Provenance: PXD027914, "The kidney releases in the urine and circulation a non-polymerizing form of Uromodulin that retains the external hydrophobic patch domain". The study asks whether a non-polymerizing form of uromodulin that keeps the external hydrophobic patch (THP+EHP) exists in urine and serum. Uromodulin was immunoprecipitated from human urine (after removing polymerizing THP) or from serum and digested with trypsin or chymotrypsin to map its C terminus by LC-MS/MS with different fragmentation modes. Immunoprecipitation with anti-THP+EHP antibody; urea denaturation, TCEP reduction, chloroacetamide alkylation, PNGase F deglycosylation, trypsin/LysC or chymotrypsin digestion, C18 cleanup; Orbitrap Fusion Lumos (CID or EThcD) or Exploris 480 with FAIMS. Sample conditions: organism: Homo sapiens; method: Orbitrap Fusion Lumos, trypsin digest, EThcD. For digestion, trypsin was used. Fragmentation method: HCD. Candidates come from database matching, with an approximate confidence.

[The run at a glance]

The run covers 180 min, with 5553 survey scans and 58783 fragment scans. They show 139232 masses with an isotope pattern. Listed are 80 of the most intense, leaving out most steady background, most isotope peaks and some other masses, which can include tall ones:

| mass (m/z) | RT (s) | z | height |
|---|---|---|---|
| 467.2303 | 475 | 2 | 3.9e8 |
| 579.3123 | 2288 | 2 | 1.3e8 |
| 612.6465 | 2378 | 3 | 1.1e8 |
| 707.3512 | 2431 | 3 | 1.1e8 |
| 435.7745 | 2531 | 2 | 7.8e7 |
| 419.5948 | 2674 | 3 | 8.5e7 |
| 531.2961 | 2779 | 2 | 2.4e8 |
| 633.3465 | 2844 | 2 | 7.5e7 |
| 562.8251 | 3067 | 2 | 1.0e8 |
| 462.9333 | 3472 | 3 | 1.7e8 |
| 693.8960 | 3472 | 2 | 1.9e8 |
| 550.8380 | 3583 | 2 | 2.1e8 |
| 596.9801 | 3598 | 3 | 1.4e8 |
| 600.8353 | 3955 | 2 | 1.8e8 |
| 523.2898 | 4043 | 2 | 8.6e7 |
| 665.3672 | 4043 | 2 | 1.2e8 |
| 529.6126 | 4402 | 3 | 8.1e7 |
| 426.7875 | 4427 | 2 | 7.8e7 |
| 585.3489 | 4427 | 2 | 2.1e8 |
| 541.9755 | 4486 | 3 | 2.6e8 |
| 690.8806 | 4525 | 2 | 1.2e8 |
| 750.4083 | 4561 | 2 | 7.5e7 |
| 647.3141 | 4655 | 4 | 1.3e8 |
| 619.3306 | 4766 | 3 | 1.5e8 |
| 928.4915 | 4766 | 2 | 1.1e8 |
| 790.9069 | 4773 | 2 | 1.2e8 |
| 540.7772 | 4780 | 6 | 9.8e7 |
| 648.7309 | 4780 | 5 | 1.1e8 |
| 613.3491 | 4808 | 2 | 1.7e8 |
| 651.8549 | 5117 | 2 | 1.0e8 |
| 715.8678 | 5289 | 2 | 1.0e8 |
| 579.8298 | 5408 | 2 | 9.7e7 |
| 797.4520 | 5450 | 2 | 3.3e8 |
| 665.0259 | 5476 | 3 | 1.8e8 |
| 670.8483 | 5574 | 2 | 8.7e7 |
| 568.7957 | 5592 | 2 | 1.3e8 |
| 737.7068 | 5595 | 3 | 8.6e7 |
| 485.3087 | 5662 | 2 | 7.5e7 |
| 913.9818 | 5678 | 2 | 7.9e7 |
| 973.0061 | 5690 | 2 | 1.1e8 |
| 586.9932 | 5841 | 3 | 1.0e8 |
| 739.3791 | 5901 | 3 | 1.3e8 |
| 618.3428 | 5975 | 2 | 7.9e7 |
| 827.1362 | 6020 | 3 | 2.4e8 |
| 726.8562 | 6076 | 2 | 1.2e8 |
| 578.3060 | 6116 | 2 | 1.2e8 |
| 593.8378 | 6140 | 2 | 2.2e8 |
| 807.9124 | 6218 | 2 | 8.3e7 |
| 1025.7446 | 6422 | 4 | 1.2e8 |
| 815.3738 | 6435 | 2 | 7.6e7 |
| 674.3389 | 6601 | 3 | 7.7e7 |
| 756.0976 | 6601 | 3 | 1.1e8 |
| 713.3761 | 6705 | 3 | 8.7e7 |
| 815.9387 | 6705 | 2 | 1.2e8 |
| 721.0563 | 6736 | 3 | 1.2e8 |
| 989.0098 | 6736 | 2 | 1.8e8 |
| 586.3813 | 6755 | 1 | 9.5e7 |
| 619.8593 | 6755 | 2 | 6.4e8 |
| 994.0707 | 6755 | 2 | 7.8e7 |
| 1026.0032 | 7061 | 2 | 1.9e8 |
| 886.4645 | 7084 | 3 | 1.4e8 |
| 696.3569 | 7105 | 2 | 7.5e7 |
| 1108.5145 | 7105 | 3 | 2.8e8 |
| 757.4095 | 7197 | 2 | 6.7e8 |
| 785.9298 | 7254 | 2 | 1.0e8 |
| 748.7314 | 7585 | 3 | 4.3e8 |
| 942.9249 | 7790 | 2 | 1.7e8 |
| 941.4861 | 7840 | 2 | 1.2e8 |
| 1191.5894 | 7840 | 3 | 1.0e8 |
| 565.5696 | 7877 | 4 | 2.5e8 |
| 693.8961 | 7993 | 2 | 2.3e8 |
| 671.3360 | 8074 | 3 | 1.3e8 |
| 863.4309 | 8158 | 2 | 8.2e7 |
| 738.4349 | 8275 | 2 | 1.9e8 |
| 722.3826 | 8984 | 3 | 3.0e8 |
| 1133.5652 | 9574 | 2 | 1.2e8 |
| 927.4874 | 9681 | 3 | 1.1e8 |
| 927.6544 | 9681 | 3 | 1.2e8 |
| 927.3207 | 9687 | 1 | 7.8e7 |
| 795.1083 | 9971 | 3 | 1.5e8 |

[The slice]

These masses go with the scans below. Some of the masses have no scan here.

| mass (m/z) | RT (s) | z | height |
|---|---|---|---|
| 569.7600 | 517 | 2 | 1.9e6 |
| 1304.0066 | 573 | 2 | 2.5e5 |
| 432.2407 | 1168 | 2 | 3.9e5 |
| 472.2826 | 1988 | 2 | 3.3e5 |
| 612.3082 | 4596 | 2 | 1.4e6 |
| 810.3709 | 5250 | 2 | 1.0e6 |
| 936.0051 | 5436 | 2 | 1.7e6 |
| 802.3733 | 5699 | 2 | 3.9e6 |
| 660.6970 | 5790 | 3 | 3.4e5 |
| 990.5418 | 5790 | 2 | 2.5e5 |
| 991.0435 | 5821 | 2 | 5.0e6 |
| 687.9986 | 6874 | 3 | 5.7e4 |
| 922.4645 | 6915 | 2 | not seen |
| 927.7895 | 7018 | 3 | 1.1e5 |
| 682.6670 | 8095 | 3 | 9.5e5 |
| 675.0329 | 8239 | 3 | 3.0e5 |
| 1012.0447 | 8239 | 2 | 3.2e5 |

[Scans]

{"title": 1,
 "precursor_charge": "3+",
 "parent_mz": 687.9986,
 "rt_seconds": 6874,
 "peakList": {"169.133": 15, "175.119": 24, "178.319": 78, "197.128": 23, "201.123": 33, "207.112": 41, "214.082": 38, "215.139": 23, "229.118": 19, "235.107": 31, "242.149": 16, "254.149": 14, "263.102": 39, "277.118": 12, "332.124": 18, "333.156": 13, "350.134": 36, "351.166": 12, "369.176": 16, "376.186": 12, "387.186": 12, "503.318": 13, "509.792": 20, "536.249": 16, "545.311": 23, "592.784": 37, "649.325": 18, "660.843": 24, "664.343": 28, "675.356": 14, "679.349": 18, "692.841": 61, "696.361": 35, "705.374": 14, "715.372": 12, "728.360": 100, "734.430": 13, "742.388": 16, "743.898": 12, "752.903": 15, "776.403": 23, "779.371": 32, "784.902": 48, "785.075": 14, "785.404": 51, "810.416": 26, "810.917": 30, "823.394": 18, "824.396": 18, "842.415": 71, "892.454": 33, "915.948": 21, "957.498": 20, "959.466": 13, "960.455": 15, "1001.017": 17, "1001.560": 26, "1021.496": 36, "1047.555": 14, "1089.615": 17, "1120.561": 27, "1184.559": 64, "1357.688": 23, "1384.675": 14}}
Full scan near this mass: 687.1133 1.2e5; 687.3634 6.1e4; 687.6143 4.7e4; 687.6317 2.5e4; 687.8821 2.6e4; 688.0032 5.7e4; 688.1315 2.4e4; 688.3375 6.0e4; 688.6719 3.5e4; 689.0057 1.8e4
Fragment ions:
y1: 175.119
internal-SI: 201.123
internal-SF-CO: 207.112
b3-H2O: 214.082
internal-DI: 229.118
internal-SF: 235.107
internal-FD: 263.102
internal-SFD-H2O: 332.124
internal-SFD: 350.134
internal-FDI: 376.186
internal-DIAS: 387.186
y4: 536.249
y9^2: 592.784
y10^2: 649.325
y11-CH4SO^2: 660.843
y5: 664.343
y11^2: 692.841
y12-CH4SO^2: 696.361
y6-CH4SO: 715.372
y12^2: 728.360
y13-CH4SO^2: 752.903
y6: 779.371
y13^2: 784.902
y13^2 iso1: 785.404
y14-CH4SO^2: 810.416
y14-CH4SO^2 iso1: 810.917
y14^2: 842.415
y7: 892.454
y15^2: 915.948
y8-CH4SO: 957.498
y16^2: 959.466
y8: 1021.496
y9-CH4SO: 1120.561
y9: 1184.559
y11: 1384.675
First choice: GSSFDIASIYELDKVM(ox)DR (99%)
Apparently also in the isolation window: RLHLVDLNGAFEGQPVNGEVVTAIAK [z=4] - y5 503.318, b6 734.430, y10 1001.560, b10 1089.615

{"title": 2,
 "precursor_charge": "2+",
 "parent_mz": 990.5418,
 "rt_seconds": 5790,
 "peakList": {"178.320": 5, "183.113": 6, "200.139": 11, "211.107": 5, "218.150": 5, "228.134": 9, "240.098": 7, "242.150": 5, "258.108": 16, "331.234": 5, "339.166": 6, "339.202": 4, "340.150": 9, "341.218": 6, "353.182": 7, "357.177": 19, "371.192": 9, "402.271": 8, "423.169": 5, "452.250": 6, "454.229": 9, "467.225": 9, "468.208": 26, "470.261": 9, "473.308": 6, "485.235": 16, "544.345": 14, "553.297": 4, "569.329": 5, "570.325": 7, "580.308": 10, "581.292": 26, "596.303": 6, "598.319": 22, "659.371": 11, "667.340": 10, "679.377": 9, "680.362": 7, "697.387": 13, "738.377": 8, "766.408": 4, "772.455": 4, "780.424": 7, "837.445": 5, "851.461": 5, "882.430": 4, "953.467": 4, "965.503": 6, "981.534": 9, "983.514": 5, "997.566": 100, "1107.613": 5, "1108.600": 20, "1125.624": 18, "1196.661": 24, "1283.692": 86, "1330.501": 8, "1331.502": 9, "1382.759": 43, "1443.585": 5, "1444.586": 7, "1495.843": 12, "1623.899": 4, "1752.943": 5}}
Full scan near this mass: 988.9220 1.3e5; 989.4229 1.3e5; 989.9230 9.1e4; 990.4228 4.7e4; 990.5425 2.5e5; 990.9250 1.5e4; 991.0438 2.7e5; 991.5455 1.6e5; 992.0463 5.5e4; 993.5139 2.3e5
Fragment ions:
a2: 200.139
b2-NH3: 211.107
y2: 218.150
b2: 228.134
internal-EQ-H2O: 240.098
internal-QL: 242.150
internal-EQ: 258.108
y3: 331.234
b3-H2O: 339.166
internal-PQI: 339.202
b3-NH3: 340.150
internal-QLV: 341.218
internal-EQL-H2O: 353.182
b3: 357.177
internal-EQL: 371.192
y4: 402.271
internal-PQID: 454.229
b4-H2O: 467.225
b4-NH3: 468.208
internal-VEQL: 470.261
y5: 473.308
b4: 485.235
y6: 544.345
a5: 570.325
b5-H2O: 580.308
b5-NH3: 581.292
internal-PQIDAA: 596.303
b5: 598.319
y7: 659.371
b6-H2O: 679.377
b6-NH3: 680.362
b6: 697.387
b7-H2O: 766.408
y8: 772.455
b8-H2O: 837.445
b9-H2O: 965.503
precursor-H2O^2: 981.534
b9: 983.514
y10: 997.566
y11-H2O: 1107.613
y11-NH3: 1108.600
y11: 1125.624
y12: 1196.661
y13: 1283.692
y14: 1382.759
y15: 1495.843
y16: 1623.899
y17: 1752.943
First choice: QVEQLVSAQPQIDAAALAK (99%)

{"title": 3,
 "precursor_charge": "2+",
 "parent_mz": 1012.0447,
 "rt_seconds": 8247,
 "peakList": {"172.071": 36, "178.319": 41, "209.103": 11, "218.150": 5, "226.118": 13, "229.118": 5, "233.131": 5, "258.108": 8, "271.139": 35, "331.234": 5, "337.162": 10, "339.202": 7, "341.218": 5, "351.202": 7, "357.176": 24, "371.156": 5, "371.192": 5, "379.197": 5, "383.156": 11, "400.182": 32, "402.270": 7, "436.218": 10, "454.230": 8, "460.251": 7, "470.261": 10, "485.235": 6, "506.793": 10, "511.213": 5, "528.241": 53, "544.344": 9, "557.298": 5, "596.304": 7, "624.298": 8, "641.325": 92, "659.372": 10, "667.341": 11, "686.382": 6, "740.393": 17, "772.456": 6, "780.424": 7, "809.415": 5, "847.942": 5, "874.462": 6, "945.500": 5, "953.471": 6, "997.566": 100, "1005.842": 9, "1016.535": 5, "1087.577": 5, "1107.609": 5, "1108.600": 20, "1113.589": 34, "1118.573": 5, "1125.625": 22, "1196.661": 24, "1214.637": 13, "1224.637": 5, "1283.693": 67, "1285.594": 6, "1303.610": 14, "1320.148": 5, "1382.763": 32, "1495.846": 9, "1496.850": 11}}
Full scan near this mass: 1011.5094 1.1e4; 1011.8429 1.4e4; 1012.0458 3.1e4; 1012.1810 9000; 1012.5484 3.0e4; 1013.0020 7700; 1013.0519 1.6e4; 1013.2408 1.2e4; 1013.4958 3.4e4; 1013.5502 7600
Relative to scan 2, this peptide measures about 43.01 Da heavier. Shared peaks include scan 2's y7, y8, y10, y11, y12, y13, y14 and y15. Moved by the same mass: that scan's b2 to 271.139, b3 to 400.182, b4 to 528.241, b5 to 641.325, b6 to 740.393.
Fragment ions:
b1: 172.071
y2: 218.150
internal-QP: 226.118
internal-VE: 229.118
internal-EQ: 258.108
b2: 271.139
y3: 331.234
internal-PQI: 339.202
internal-QLV: 341.218
internal-VEQ: 357.176
internal-EQL: 371.192
b3-NH3: 383.156
b3: 400.182
y4: 402.270
internal-PQID: 454.230
internal-VEQL: 470.261
b4-NH3: 511.213
b4: 528.241
y6: 544.344
internal-PQIDAA: 596.304
b5-NH3: 624.298
b5: 641.325
y7: 659.372
b6: 740.393
y8: 772.456
b7-H2O: 809.415
y10: 997.566
y11-H2O: 1107.609
y11-NH3: 1108.600
y11: 1125.625
y12: 1196.661
y13: 1283.693
y14: 1382.763
y15: 1495.846
y15 iso1: 1496.850
First choice: (carb)-QVEQLVSAQPQIDAAALAK (90%)

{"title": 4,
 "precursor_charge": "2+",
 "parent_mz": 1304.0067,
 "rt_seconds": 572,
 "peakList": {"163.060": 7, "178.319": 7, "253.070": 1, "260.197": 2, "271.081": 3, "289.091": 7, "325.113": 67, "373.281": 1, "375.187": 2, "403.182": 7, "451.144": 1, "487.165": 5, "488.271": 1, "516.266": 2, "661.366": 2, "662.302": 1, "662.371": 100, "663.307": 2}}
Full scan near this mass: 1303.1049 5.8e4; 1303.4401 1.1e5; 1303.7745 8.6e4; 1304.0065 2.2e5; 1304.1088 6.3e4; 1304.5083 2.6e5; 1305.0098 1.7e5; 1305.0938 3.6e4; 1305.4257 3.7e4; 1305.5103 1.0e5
Fragment ions: -
First choice: no reliable match

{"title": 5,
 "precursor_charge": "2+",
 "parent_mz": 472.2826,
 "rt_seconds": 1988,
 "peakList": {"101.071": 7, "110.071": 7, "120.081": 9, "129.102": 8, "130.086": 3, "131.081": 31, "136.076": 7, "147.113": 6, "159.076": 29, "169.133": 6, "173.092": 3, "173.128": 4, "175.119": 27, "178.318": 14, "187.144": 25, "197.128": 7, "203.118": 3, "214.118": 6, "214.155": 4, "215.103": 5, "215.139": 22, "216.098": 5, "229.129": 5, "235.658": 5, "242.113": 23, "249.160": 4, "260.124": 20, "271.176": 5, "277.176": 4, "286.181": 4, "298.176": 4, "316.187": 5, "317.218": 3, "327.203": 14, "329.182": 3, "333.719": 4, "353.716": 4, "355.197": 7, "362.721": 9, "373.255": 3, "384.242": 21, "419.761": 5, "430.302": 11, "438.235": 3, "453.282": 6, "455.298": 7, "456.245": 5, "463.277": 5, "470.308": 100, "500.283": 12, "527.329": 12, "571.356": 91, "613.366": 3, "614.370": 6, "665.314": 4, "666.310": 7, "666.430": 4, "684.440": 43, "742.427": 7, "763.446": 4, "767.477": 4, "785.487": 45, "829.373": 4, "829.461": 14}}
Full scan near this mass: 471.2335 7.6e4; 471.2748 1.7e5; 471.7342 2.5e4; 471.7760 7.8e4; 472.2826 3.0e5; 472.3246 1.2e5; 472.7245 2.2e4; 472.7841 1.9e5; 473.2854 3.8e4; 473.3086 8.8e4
Fragment ions:
a2: 131.081
b2: 159.076
internal-PV-CO: 169.133
internal-AT: 173.092
y1: 175.119
internal-TL-CO: 187.144
internal-PV: 197.128
internal-TL: 215.139
y4^2: 235.658
b3-H2O: 242.113
b3: 260.124
y5-H2O^2: 277.176
y5^2: 286.181
internal-TPV: 298.176
internal-TLT: 316.187
y6-H2O^2: 333.719
b4-H2O: 355.197
y3: 373.255
y7-H2O^2: 384.242
y8-H2O^2: 419.761
y4-NH3: 453.282
b5-H2O: 456.245
precursor-H2O^2: 463.277
y4: 470.308
y5: 571.356
y6-H2O: 666.430
y6: 684.440
y7-H2O: 767.477
y7: 785.487
First choice: SATLTPVVR (99%)

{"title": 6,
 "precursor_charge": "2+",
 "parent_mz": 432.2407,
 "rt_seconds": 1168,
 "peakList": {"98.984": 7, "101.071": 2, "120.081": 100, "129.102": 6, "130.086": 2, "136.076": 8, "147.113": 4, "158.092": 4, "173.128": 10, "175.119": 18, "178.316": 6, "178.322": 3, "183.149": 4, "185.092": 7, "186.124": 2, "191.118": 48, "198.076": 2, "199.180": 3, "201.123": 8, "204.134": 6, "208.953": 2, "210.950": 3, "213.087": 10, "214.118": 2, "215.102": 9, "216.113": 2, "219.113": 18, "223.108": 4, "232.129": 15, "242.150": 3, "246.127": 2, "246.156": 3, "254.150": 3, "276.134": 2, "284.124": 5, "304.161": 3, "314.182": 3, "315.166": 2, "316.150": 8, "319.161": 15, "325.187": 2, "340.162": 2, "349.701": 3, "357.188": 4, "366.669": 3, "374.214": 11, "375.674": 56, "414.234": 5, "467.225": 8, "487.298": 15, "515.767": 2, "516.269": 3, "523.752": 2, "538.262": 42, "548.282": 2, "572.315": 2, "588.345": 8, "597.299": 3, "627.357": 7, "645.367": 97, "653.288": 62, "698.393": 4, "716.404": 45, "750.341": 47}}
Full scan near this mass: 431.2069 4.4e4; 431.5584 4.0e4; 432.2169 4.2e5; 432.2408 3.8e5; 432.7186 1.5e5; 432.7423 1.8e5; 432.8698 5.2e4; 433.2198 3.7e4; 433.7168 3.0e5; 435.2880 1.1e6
Fragment ions:
immonium Q: 101.071
immonium F: 120.081
y1-NH3: 158.092
y1: 175.119
a2: 191.118
b2: 219.113
internal-IQ: 242.150
y2: 246.156
b3: 276.134
y6-H2O^2: 314.182
y7-H2O^2: 349.701
y3-NH3: 357.188
y3: 374.214
internal-TIQA: 414.234
y4: 487.298
y5: 588.345
y6-H2O: 627.357
y6: 645.367
y7-H2O: 698.393
y7: 716.404
First choice: FAGTIQAR (99%)

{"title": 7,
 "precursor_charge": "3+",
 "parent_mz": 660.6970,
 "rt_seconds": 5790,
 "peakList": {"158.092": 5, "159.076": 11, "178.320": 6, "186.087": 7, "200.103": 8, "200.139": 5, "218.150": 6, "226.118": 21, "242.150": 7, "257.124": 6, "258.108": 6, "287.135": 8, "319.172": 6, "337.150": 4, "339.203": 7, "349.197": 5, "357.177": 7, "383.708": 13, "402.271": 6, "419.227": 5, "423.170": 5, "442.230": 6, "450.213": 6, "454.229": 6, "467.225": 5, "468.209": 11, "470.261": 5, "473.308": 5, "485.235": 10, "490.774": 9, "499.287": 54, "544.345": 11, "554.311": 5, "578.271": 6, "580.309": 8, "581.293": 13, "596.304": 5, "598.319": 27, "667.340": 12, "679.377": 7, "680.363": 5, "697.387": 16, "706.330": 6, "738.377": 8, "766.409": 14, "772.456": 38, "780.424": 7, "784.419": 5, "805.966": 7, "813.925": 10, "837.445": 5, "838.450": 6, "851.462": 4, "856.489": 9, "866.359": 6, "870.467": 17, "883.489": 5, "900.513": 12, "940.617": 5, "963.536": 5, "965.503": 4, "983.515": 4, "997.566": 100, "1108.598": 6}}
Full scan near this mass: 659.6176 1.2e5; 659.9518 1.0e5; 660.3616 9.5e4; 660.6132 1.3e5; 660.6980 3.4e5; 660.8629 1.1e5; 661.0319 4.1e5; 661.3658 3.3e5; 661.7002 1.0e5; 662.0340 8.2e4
The same neutral mass as scan 2, at another charge and at about the same time. The peaks in common include scan 2's b6, b9, y2, y4, y5, y6, y8 and y10.
Fragment ions:
internal-SA: 159.076
internal-AQ: 200.103
a2: 200.139
y2: 218.150
internal-QP: 226.118
internal-QL: 242.150
internal-EQ: 258.108
internal-SAQ: 287.135
internal-PQI: 339.203
b3: 357.177
y4: 402.271
internal-PQID: 454.229
b4-H2O: 467.225
b4-NH3: 468.209
internal-VEQL: 470.261
y5: 473.308
b4: 485.235
y10-NH3^2: 490.774
y10^2: 499.287
y6: 544.345
y11-H2O^2: 554.311
b5-H2O: 580.309
b5-NH3: 581.293
internal-PQIDAA: 596.304
b5: 598.319
b6-H2O: 679.377
b6-NH3: 680.363
b6: 697.387
b7-H2O: 766.409
y8: 772.456
b7: 784.419
b8-H2O: 837.445
y9-NH3: 883.489
y9: 900.513
b9-H2O: 965.503
b9: 983.515
y10: 997.566
y11-NH3: 1108.598
First choice: QVEQLVSAQPQIDAAALAK (99%)

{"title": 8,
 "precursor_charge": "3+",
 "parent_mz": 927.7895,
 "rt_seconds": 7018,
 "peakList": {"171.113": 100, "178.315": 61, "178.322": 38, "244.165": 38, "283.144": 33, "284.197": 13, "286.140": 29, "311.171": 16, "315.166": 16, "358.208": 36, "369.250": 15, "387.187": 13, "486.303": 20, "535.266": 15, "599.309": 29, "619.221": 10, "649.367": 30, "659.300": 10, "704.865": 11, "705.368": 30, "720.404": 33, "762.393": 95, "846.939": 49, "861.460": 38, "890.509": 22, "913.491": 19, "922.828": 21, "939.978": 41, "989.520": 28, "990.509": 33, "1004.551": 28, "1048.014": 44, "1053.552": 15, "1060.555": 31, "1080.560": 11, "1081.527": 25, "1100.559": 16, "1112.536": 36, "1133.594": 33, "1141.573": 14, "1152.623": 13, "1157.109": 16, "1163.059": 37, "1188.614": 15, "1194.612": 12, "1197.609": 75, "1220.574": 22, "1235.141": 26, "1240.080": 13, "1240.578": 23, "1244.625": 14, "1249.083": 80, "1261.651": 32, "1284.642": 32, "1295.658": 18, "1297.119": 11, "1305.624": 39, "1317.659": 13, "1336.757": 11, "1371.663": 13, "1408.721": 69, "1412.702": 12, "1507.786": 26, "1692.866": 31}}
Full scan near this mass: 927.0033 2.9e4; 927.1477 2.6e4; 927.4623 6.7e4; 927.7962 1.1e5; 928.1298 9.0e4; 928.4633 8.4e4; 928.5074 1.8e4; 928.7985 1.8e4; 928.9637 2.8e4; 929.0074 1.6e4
Fragment ions:
b2: 171.113
y2: 244.165
b3: 284.197
internal-LGD: 286.140
y3: 358.208
internal-LGDT: 387.187
y4: 486.303
y5: 649.367
y12^2: 704.865
y12^2 iso1: 705.368
y6: 720.404
y15^2: 846.939
y8: 890.509
y16^2: 939.978
y17^2: 990.509
y9: 1004.551
y18^2: 1048.014
y19^2: 1112.536
y10: 1133.594
y20^2: 1163.059
y21^2: 1220.574
y22-H2O^2: 1240.080
y22-NH3^2: 1240.578
y11-NH3: 1244.625
y22^2: 1249.083
y11: 1261.651
y23-NH3^2: 1297.119
y23^2: 1305.624
y12: 1408.721
y13: 1507.786
y15: 1692.866
First choice: AVLGDTEDTWGQVFQENGLAYKNPK via the M+1 peak (99%)

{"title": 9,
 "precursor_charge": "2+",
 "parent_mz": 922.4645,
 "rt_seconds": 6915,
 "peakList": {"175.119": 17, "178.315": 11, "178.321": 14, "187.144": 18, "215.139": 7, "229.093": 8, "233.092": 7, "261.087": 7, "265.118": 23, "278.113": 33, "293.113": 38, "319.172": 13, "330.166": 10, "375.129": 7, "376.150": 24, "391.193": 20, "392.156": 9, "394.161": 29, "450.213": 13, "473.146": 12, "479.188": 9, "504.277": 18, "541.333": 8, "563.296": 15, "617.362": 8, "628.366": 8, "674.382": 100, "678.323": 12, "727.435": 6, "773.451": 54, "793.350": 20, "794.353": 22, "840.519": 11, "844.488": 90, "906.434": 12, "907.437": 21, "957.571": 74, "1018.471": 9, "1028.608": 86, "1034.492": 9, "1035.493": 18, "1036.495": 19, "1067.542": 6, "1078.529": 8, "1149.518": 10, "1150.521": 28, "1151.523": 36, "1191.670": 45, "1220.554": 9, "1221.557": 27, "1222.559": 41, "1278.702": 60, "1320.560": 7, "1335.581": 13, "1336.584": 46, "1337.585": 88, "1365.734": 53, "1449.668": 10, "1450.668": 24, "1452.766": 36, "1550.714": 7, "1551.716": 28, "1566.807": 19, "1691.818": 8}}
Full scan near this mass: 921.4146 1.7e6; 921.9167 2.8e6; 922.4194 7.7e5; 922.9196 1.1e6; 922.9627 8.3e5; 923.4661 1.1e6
Fragment ions:
y1: 175.119
internal-NN: 229.093
b2-NH3: 261.087
b2: 278.113
internal-LSE: 330.166
b3-NH3: 375.129
y3: 391.193
b3: 392.156
b4: 479.188
y4: 504.277
y5: 617.362
y6: 674.382
y7: 773.451
y8: 844.488
y9: 957.571
y10: 1028.608
y11: 1191.670
y12: 1278.702
y13: 1365.734
y14: 1452.766
y15: 1566.807
First choice: YNNSSSYALAVGLLSER (99%)
Apparently also in the isolation window: YETIDADQIDDIMSGR [z=2] - b2 293.113, y3 319.172, b3 394.161, y4 450.213, y5 563.296, y6 678.323, y7 793.350, y8 906.434, y9 1034.492, y10 1149.518, y11 1220.554, y12 1335.581

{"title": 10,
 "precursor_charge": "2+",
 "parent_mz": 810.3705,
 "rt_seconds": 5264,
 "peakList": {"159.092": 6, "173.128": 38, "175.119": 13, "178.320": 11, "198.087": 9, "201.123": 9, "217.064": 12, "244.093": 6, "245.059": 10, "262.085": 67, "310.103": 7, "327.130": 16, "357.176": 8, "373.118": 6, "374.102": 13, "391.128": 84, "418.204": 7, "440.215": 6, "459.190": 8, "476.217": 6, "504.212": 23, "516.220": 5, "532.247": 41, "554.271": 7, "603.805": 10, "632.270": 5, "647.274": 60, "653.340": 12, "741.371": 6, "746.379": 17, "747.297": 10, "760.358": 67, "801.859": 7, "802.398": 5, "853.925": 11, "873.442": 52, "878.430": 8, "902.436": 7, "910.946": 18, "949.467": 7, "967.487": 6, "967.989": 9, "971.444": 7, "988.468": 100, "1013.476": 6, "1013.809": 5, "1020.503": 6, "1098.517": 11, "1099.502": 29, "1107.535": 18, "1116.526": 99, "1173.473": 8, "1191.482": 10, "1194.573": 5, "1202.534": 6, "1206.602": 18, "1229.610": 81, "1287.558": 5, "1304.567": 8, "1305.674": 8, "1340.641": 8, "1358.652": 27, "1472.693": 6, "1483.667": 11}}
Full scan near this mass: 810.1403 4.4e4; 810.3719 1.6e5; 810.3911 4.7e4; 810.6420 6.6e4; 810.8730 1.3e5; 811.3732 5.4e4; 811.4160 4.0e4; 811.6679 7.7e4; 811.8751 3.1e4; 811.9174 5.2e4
Fragment ions:
y1: 175.119
b2-CH4SO: 198.087
internal-NE: 244.093
b2-NH3: 245.059
b2: 262.085
b3-CH4SO: 327.130
internal-NEL: 357.176
b3-H2O: 373.118
b3-NH3: 374.102
b3: 391.128
y3: 418.204
b4-CH4SO: 440.215
a4: 476.217
b4: 504.212
y4: 532.247
b5: 632.270
y5: 647.274
b6: 747.297
y6: 760.358
precursor-NH3^2: 801.859
y7: 873.442
y8-NH3: 971.444
y8: 988.468
y9-H2O: 1098.517
y9-NH3: 1099.502
y9: 1116.526
b10: 1202.534
y10: 1229.610
y11-H2O: 1340.641
y11: 1358.652
y12: 1472.693
First choice: M(ox)NELQDLLDNNER (75%) / M(ox)NELQDLIDNNER (25%)

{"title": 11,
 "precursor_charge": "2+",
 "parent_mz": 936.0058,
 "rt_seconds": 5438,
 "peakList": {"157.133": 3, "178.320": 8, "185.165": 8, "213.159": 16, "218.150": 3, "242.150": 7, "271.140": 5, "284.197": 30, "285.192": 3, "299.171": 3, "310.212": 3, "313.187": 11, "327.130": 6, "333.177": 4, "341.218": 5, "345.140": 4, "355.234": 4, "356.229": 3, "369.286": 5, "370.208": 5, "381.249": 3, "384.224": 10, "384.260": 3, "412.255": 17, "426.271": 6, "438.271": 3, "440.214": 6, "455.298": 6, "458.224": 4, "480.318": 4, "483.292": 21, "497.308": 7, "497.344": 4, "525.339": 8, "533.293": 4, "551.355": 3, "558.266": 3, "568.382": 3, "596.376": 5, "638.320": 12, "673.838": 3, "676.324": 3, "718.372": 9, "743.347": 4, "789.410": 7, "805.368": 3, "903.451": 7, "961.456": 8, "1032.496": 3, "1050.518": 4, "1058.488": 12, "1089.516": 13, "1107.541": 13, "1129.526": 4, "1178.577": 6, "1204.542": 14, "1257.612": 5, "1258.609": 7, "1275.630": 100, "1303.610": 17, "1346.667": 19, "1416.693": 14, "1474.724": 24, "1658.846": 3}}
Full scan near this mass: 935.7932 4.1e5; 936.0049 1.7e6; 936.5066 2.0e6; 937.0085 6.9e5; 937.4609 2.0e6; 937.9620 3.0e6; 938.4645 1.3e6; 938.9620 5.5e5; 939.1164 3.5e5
Fragment ions:
a2: 185.165
b2: 213.159
y2: 218.150
internal-AIG: 242.150
b3: 284.197
internal-AIGA: 313.187
y3: 333.177
internal-VAIG: 341.218
a6: 497.344
b6: 525.339
y5: 533.293
internal-PAGFNA: 558.266
a7: 568.382
b7: 596.376
y13^2: 638.320
y14^2: 673.838
y7: 718.372
y8: 789.410
y9: 903.451
y10: 1050.518
y11: 1107.541
y12: 1178.577
y13-H2O: 1257.612
y13-NH3: 1258.609
y13: 1275.630
y14: 1346.667
y16: 1474.724
y18: 1658.846
First choice: IVAIGAAPAGFNAGQSIDAK (99%)

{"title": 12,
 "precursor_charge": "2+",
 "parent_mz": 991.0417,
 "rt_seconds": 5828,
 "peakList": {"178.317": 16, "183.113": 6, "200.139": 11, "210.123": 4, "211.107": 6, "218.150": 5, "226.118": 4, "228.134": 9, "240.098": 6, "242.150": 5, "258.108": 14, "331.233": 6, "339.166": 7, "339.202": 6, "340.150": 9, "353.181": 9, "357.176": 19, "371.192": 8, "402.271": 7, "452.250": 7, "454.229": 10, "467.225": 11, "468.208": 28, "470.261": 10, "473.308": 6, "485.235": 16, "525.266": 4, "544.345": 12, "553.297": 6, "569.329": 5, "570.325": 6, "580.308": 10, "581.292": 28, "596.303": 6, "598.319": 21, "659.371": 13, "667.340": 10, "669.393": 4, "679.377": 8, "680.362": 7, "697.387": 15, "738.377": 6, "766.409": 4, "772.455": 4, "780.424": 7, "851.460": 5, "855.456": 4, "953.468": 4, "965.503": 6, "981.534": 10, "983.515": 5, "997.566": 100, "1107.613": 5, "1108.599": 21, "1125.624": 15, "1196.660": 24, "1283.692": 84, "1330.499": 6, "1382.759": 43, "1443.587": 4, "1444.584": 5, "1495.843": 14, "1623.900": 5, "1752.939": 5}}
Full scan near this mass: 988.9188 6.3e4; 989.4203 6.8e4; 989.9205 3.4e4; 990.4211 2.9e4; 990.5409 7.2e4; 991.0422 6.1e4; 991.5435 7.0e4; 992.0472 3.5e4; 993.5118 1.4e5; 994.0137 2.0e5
Fragment ions:
a2: 200.139
b2-H2O: 210.123
b2-NH3: 211.107
y2: 218.150
internal-QP: 226.118
b2: 228.134
internal-EQ-H2O: 240.098
internal-QL: 242.150
internal-EQ: 258.108
y3: 331.233
b3-H2O: 339.166
internal-PQI: 339.202
b3-NH3: 340.150
internal-EQL-H2O: 353.181
b3: 357.176
internal-EQL: 371.192
y4: 402.271
internal-PQID: 454.229
b4-H2O: 467.225
b4-NH3: 468.208
internal-VEQL: 470.261
y5: 473.308
b4: 485.235
internal-PQIDA: 525.266
y6: 544.345
a5: 570.325
b5-H2O: 580.308
b5-NH3: 581.292
internal-PQIDAA: 596.303
b5: 598.319
y7: 659.371
a6: 669.393
b6-H2O: 679.377
b6-NH3: 680.362
b6: 697.387
b7-H2O: 766.409
y8: 772.455
b8: 855.456
b9-H2O: 965.503
precursor-H2O^2: 981.534
b9: 983.515
y10: 997.566
y11-H2O: 1107.613
y11-NH3: 1108.599
y11: 1125.624
y12: 1196.660
y13: 1283.692
y14: 1382.759
y15: 1495.843
y16: 1623.900
y17: 1752.939
First choice: QVEQLVSAQPQIDAAALAK via the M+1 peak (99%)

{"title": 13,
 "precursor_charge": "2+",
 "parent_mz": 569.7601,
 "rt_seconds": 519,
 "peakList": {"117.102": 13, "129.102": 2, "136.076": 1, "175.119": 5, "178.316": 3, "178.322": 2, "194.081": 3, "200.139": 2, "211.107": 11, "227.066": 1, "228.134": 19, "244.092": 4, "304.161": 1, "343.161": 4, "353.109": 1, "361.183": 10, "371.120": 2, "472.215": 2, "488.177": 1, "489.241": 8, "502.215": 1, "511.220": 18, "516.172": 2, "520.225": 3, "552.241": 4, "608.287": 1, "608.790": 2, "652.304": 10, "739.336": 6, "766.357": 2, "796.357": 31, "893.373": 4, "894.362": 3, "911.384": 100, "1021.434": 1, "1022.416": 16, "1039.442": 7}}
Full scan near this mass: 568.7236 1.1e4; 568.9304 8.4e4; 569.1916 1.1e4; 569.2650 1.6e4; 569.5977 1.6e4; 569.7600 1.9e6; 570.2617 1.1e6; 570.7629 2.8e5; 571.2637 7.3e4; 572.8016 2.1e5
Fragment ions:
immonium Y: 136.076
y1: 175.119
a2: 200.139
b2-NH3: 211.107
b2: 228.134
internal-QD: 244.092
y2: 304.161
b3: 343.161
y3: 361.183
y4-NH3: 472.215
y4: 489.241
y9-H2O^2: 511.220
y9^2: 520.225
y5: 652.304
y6: 739.336
y7: 796.357
y8-H2O: 893.373
y8-NH3: 894.362
y8: 911.384
y9-H2O: 1021.434
y9-NH3: 1022.416
y9: 1039.442
First choice: VQDGSYQGER (99%)

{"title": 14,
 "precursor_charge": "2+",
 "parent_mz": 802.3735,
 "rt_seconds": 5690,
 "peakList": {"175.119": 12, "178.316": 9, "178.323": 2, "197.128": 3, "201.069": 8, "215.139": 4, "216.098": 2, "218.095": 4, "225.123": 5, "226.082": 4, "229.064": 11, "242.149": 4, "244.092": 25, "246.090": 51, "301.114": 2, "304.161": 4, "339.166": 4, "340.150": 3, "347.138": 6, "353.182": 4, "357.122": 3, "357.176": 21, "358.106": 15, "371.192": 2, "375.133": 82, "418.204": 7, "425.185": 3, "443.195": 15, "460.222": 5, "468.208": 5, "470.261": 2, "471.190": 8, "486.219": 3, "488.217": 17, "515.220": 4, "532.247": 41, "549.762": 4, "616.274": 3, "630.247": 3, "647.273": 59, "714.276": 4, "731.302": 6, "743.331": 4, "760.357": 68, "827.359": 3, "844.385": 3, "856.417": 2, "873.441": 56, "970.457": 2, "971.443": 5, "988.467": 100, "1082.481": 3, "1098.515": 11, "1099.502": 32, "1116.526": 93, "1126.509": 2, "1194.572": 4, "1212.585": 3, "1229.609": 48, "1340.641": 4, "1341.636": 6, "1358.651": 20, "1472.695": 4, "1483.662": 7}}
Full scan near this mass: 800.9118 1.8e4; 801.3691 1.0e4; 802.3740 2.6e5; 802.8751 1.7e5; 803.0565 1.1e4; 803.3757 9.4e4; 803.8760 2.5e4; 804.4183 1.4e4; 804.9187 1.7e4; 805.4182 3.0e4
Fragment ions:
y1: 175.119
internal-NE-CO: 216.098
a2: 218.095
internal-NE-H2O: 226.082
b2-NH3: 229.064
internal-LQ: 242.149
internal-NE: 244.092
b2: 246.090
y2: 304.161
internal-NEL-H2O: 339.166
a3: 347.138
internal-ELQ-H2O: 353.182
b3-H2O: 357.122
internal-NEL: 357.176
b3-NH3: 358.106
internal-ELQ: 371.192
b3: 375.133
y3: 418.204
a4: 460.222
internal-LQDL: 470.261
b4-NH3: 471.190
internal-ELQD: 486.219
b4: 488.217
y4-NH3: 515.220
y4: 532.247
y9-H2O^2: 549.762
b5: 616.274
y5-NH3: 630.247
y5: 647.273
b6-NH3: 714.276
b6: 731.302
y6-NH3: 743.331
y6: 760.357
b7-NH3: 827.359
b7: 844.385
y7-NH3: 856.417
y7: 873.441
y8-H2O: 970.457
y8-NH3: 971.443
y8: 988.467
y9-H2O: 1098.515
y9-NH3: 1099.502
y9: 1116.526
y10-NH3: 1212.585
y10: 1229.609
y11-H2O: 1340.641
y11-NH3: 1341.636
y11: 1358.651
y12: 1472.695
First choice: MNELQDLLDNNER (75%) / MNELQDLIDNNER (25%)

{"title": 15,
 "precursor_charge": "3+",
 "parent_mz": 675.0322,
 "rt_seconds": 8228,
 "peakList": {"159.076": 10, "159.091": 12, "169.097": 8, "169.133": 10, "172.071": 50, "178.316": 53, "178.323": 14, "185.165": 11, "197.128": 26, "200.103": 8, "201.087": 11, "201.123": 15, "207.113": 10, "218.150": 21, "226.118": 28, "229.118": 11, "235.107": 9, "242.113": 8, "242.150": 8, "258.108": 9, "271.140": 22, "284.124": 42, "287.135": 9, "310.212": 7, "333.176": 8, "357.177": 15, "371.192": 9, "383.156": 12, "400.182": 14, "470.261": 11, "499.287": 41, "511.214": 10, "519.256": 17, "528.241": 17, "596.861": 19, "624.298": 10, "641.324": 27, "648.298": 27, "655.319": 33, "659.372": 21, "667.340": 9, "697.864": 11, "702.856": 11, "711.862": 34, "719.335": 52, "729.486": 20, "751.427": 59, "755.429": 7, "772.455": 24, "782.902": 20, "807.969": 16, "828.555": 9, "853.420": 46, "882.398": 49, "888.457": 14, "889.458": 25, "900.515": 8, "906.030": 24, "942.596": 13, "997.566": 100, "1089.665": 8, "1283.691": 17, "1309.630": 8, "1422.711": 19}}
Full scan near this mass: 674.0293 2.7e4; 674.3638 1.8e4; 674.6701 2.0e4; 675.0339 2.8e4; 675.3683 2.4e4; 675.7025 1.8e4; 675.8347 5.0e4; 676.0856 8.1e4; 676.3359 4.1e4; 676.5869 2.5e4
The same neutral mass as scan 3, in a different charge state and at about the same time. Shared peaks include that scan's b3, b4, b5, y2, y7, y8, y10 and y13.
Fragment ions:
b1: 172.071
y2-NH3: 201.123
y2: 218.150
internal-DAA: 258.108
b2: 271.140
internal-SAQ: 287.135
internal-VEQ: 357.177
internal-EQL: 371.192
b3-NH3: 383.156
b3: 400.182
internal-VEQL: 470.261
y10^2: 499.287
b4-NH3: 511.214
b4: 528.241
b5-NH3: 624.298
b5: 641.324
y7: 659.372
y8-NH3: 755.429
y8: 772.455
y9: 900.515
y10: 997.566
y13: 1283.691
First choice: (carb)-QVEQLVSAQPQIDAAALAK (90%)

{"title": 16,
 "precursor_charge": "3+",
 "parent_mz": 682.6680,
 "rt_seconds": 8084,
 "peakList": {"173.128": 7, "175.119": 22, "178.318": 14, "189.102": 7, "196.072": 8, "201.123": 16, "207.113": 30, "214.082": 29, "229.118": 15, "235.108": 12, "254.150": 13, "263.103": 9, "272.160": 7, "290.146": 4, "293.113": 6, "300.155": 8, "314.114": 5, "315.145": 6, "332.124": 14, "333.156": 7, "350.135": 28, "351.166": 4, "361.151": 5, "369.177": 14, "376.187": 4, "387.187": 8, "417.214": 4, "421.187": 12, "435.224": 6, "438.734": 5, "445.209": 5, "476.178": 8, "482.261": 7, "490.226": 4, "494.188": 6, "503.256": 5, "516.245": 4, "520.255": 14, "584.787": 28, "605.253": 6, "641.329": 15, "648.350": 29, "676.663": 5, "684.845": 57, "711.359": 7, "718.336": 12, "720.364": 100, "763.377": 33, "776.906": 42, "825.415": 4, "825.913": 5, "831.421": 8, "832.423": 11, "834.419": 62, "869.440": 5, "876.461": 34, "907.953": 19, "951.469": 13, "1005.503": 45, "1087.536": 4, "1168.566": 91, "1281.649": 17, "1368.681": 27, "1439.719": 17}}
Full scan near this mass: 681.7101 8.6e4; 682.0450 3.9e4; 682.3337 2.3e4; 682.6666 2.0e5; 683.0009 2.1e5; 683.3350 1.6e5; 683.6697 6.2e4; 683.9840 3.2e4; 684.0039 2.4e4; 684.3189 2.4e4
Against scan 1, this peptide measures about 15.99 Da lighter. The peaks in common include that scan's y1. Shifted by that mass: scan 1's y4 to 520.255, y5 to 648.350, y6 to 763.377, y7 to 876.461, y8 to 1005.503.
Fragment ions:
internal-SI-CO: 173.128
y1: 175.119
internal-SI: 201.123
internal-SF-CO: 207.113
b3-H2O: 214.082
internal-DI: 229.118
internal-SF: 235.108
internal-IAS-H2O: 254.150
internal-FD: 263.103
internal-IAS: 272.160
y2: 290.146
internal-YE: 293.113
internal-DIA: 300.155
internal-SFD-H2O: 332.124
internal-SFD: 350.135
b4-H2O: 361.151
internal-FDI: 376.187
internal-DIAS: 387.187
y3: 421.187
internal-ASIY: 435.224
y7^2: 438.734
b5-H2O: 476.178
b5: 494.188
y8^2: 503.256
y4: 520.255
y9^2: 584.787
y10^2: 641.329
y5: 648.350
precursor-H2O^3: 676.663
y11^2: 684.845
y12-H2O^2: 711.359
y12^2: 720.364
y6: 763.377
y13^2: 776.906
y14-H2O^2: 825.415
y14-NH3^2: 825.913
y14^2: 834.419
y7: 876.461
y15^2: 907.953
y16^2: 951.469
y8: 1005.503
y9: 1168.566
y10: 1281.649
y11: 1368.681
y12: 1439.719
First choice: GSSFDIASIYELDKVMDR (99%)

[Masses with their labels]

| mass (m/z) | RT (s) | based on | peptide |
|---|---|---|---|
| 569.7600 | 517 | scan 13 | VQDGSYQGER |
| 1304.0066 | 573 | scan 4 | no label |
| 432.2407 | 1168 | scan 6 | FAGTIQAR |
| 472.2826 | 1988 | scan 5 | SATLTPVVR |
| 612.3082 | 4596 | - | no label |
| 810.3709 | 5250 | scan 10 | M(ox)NELQDLLDNNER (I or L uncertain) |
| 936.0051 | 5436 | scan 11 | IVAIGAAPAGFNAGQSIDAK |
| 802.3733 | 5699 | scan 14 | MNELQDLLDNNER (I or L uncertain) |
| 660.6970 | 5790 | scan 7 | QVEQLVSAQPQIDAAALAK |
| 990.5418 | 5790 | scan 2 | QVEQLVSAQPQIDAAALAK |
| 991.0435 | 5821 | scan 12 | QVEQLVSAQPQIDAAALAK via the M+1 peak |
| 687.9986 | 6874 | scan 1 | GSSFDIASIYELDKVM(ox)DR |
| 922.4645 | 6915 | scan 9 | YNNSSSYALAVGLLSER |
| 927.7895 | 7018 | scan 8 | AVLGDTEDTWGQVFQENGLAYKNPK via the M+1 peak |
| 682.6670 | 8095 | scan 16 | GSSFDIASIYELDKVMDR |
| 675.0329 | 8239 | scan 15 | (carb)-QVEQLVSAQPQIDAAALAK |
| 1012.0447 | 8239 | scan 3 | (carb)-QVEQLVSAQPQIDAAALAK |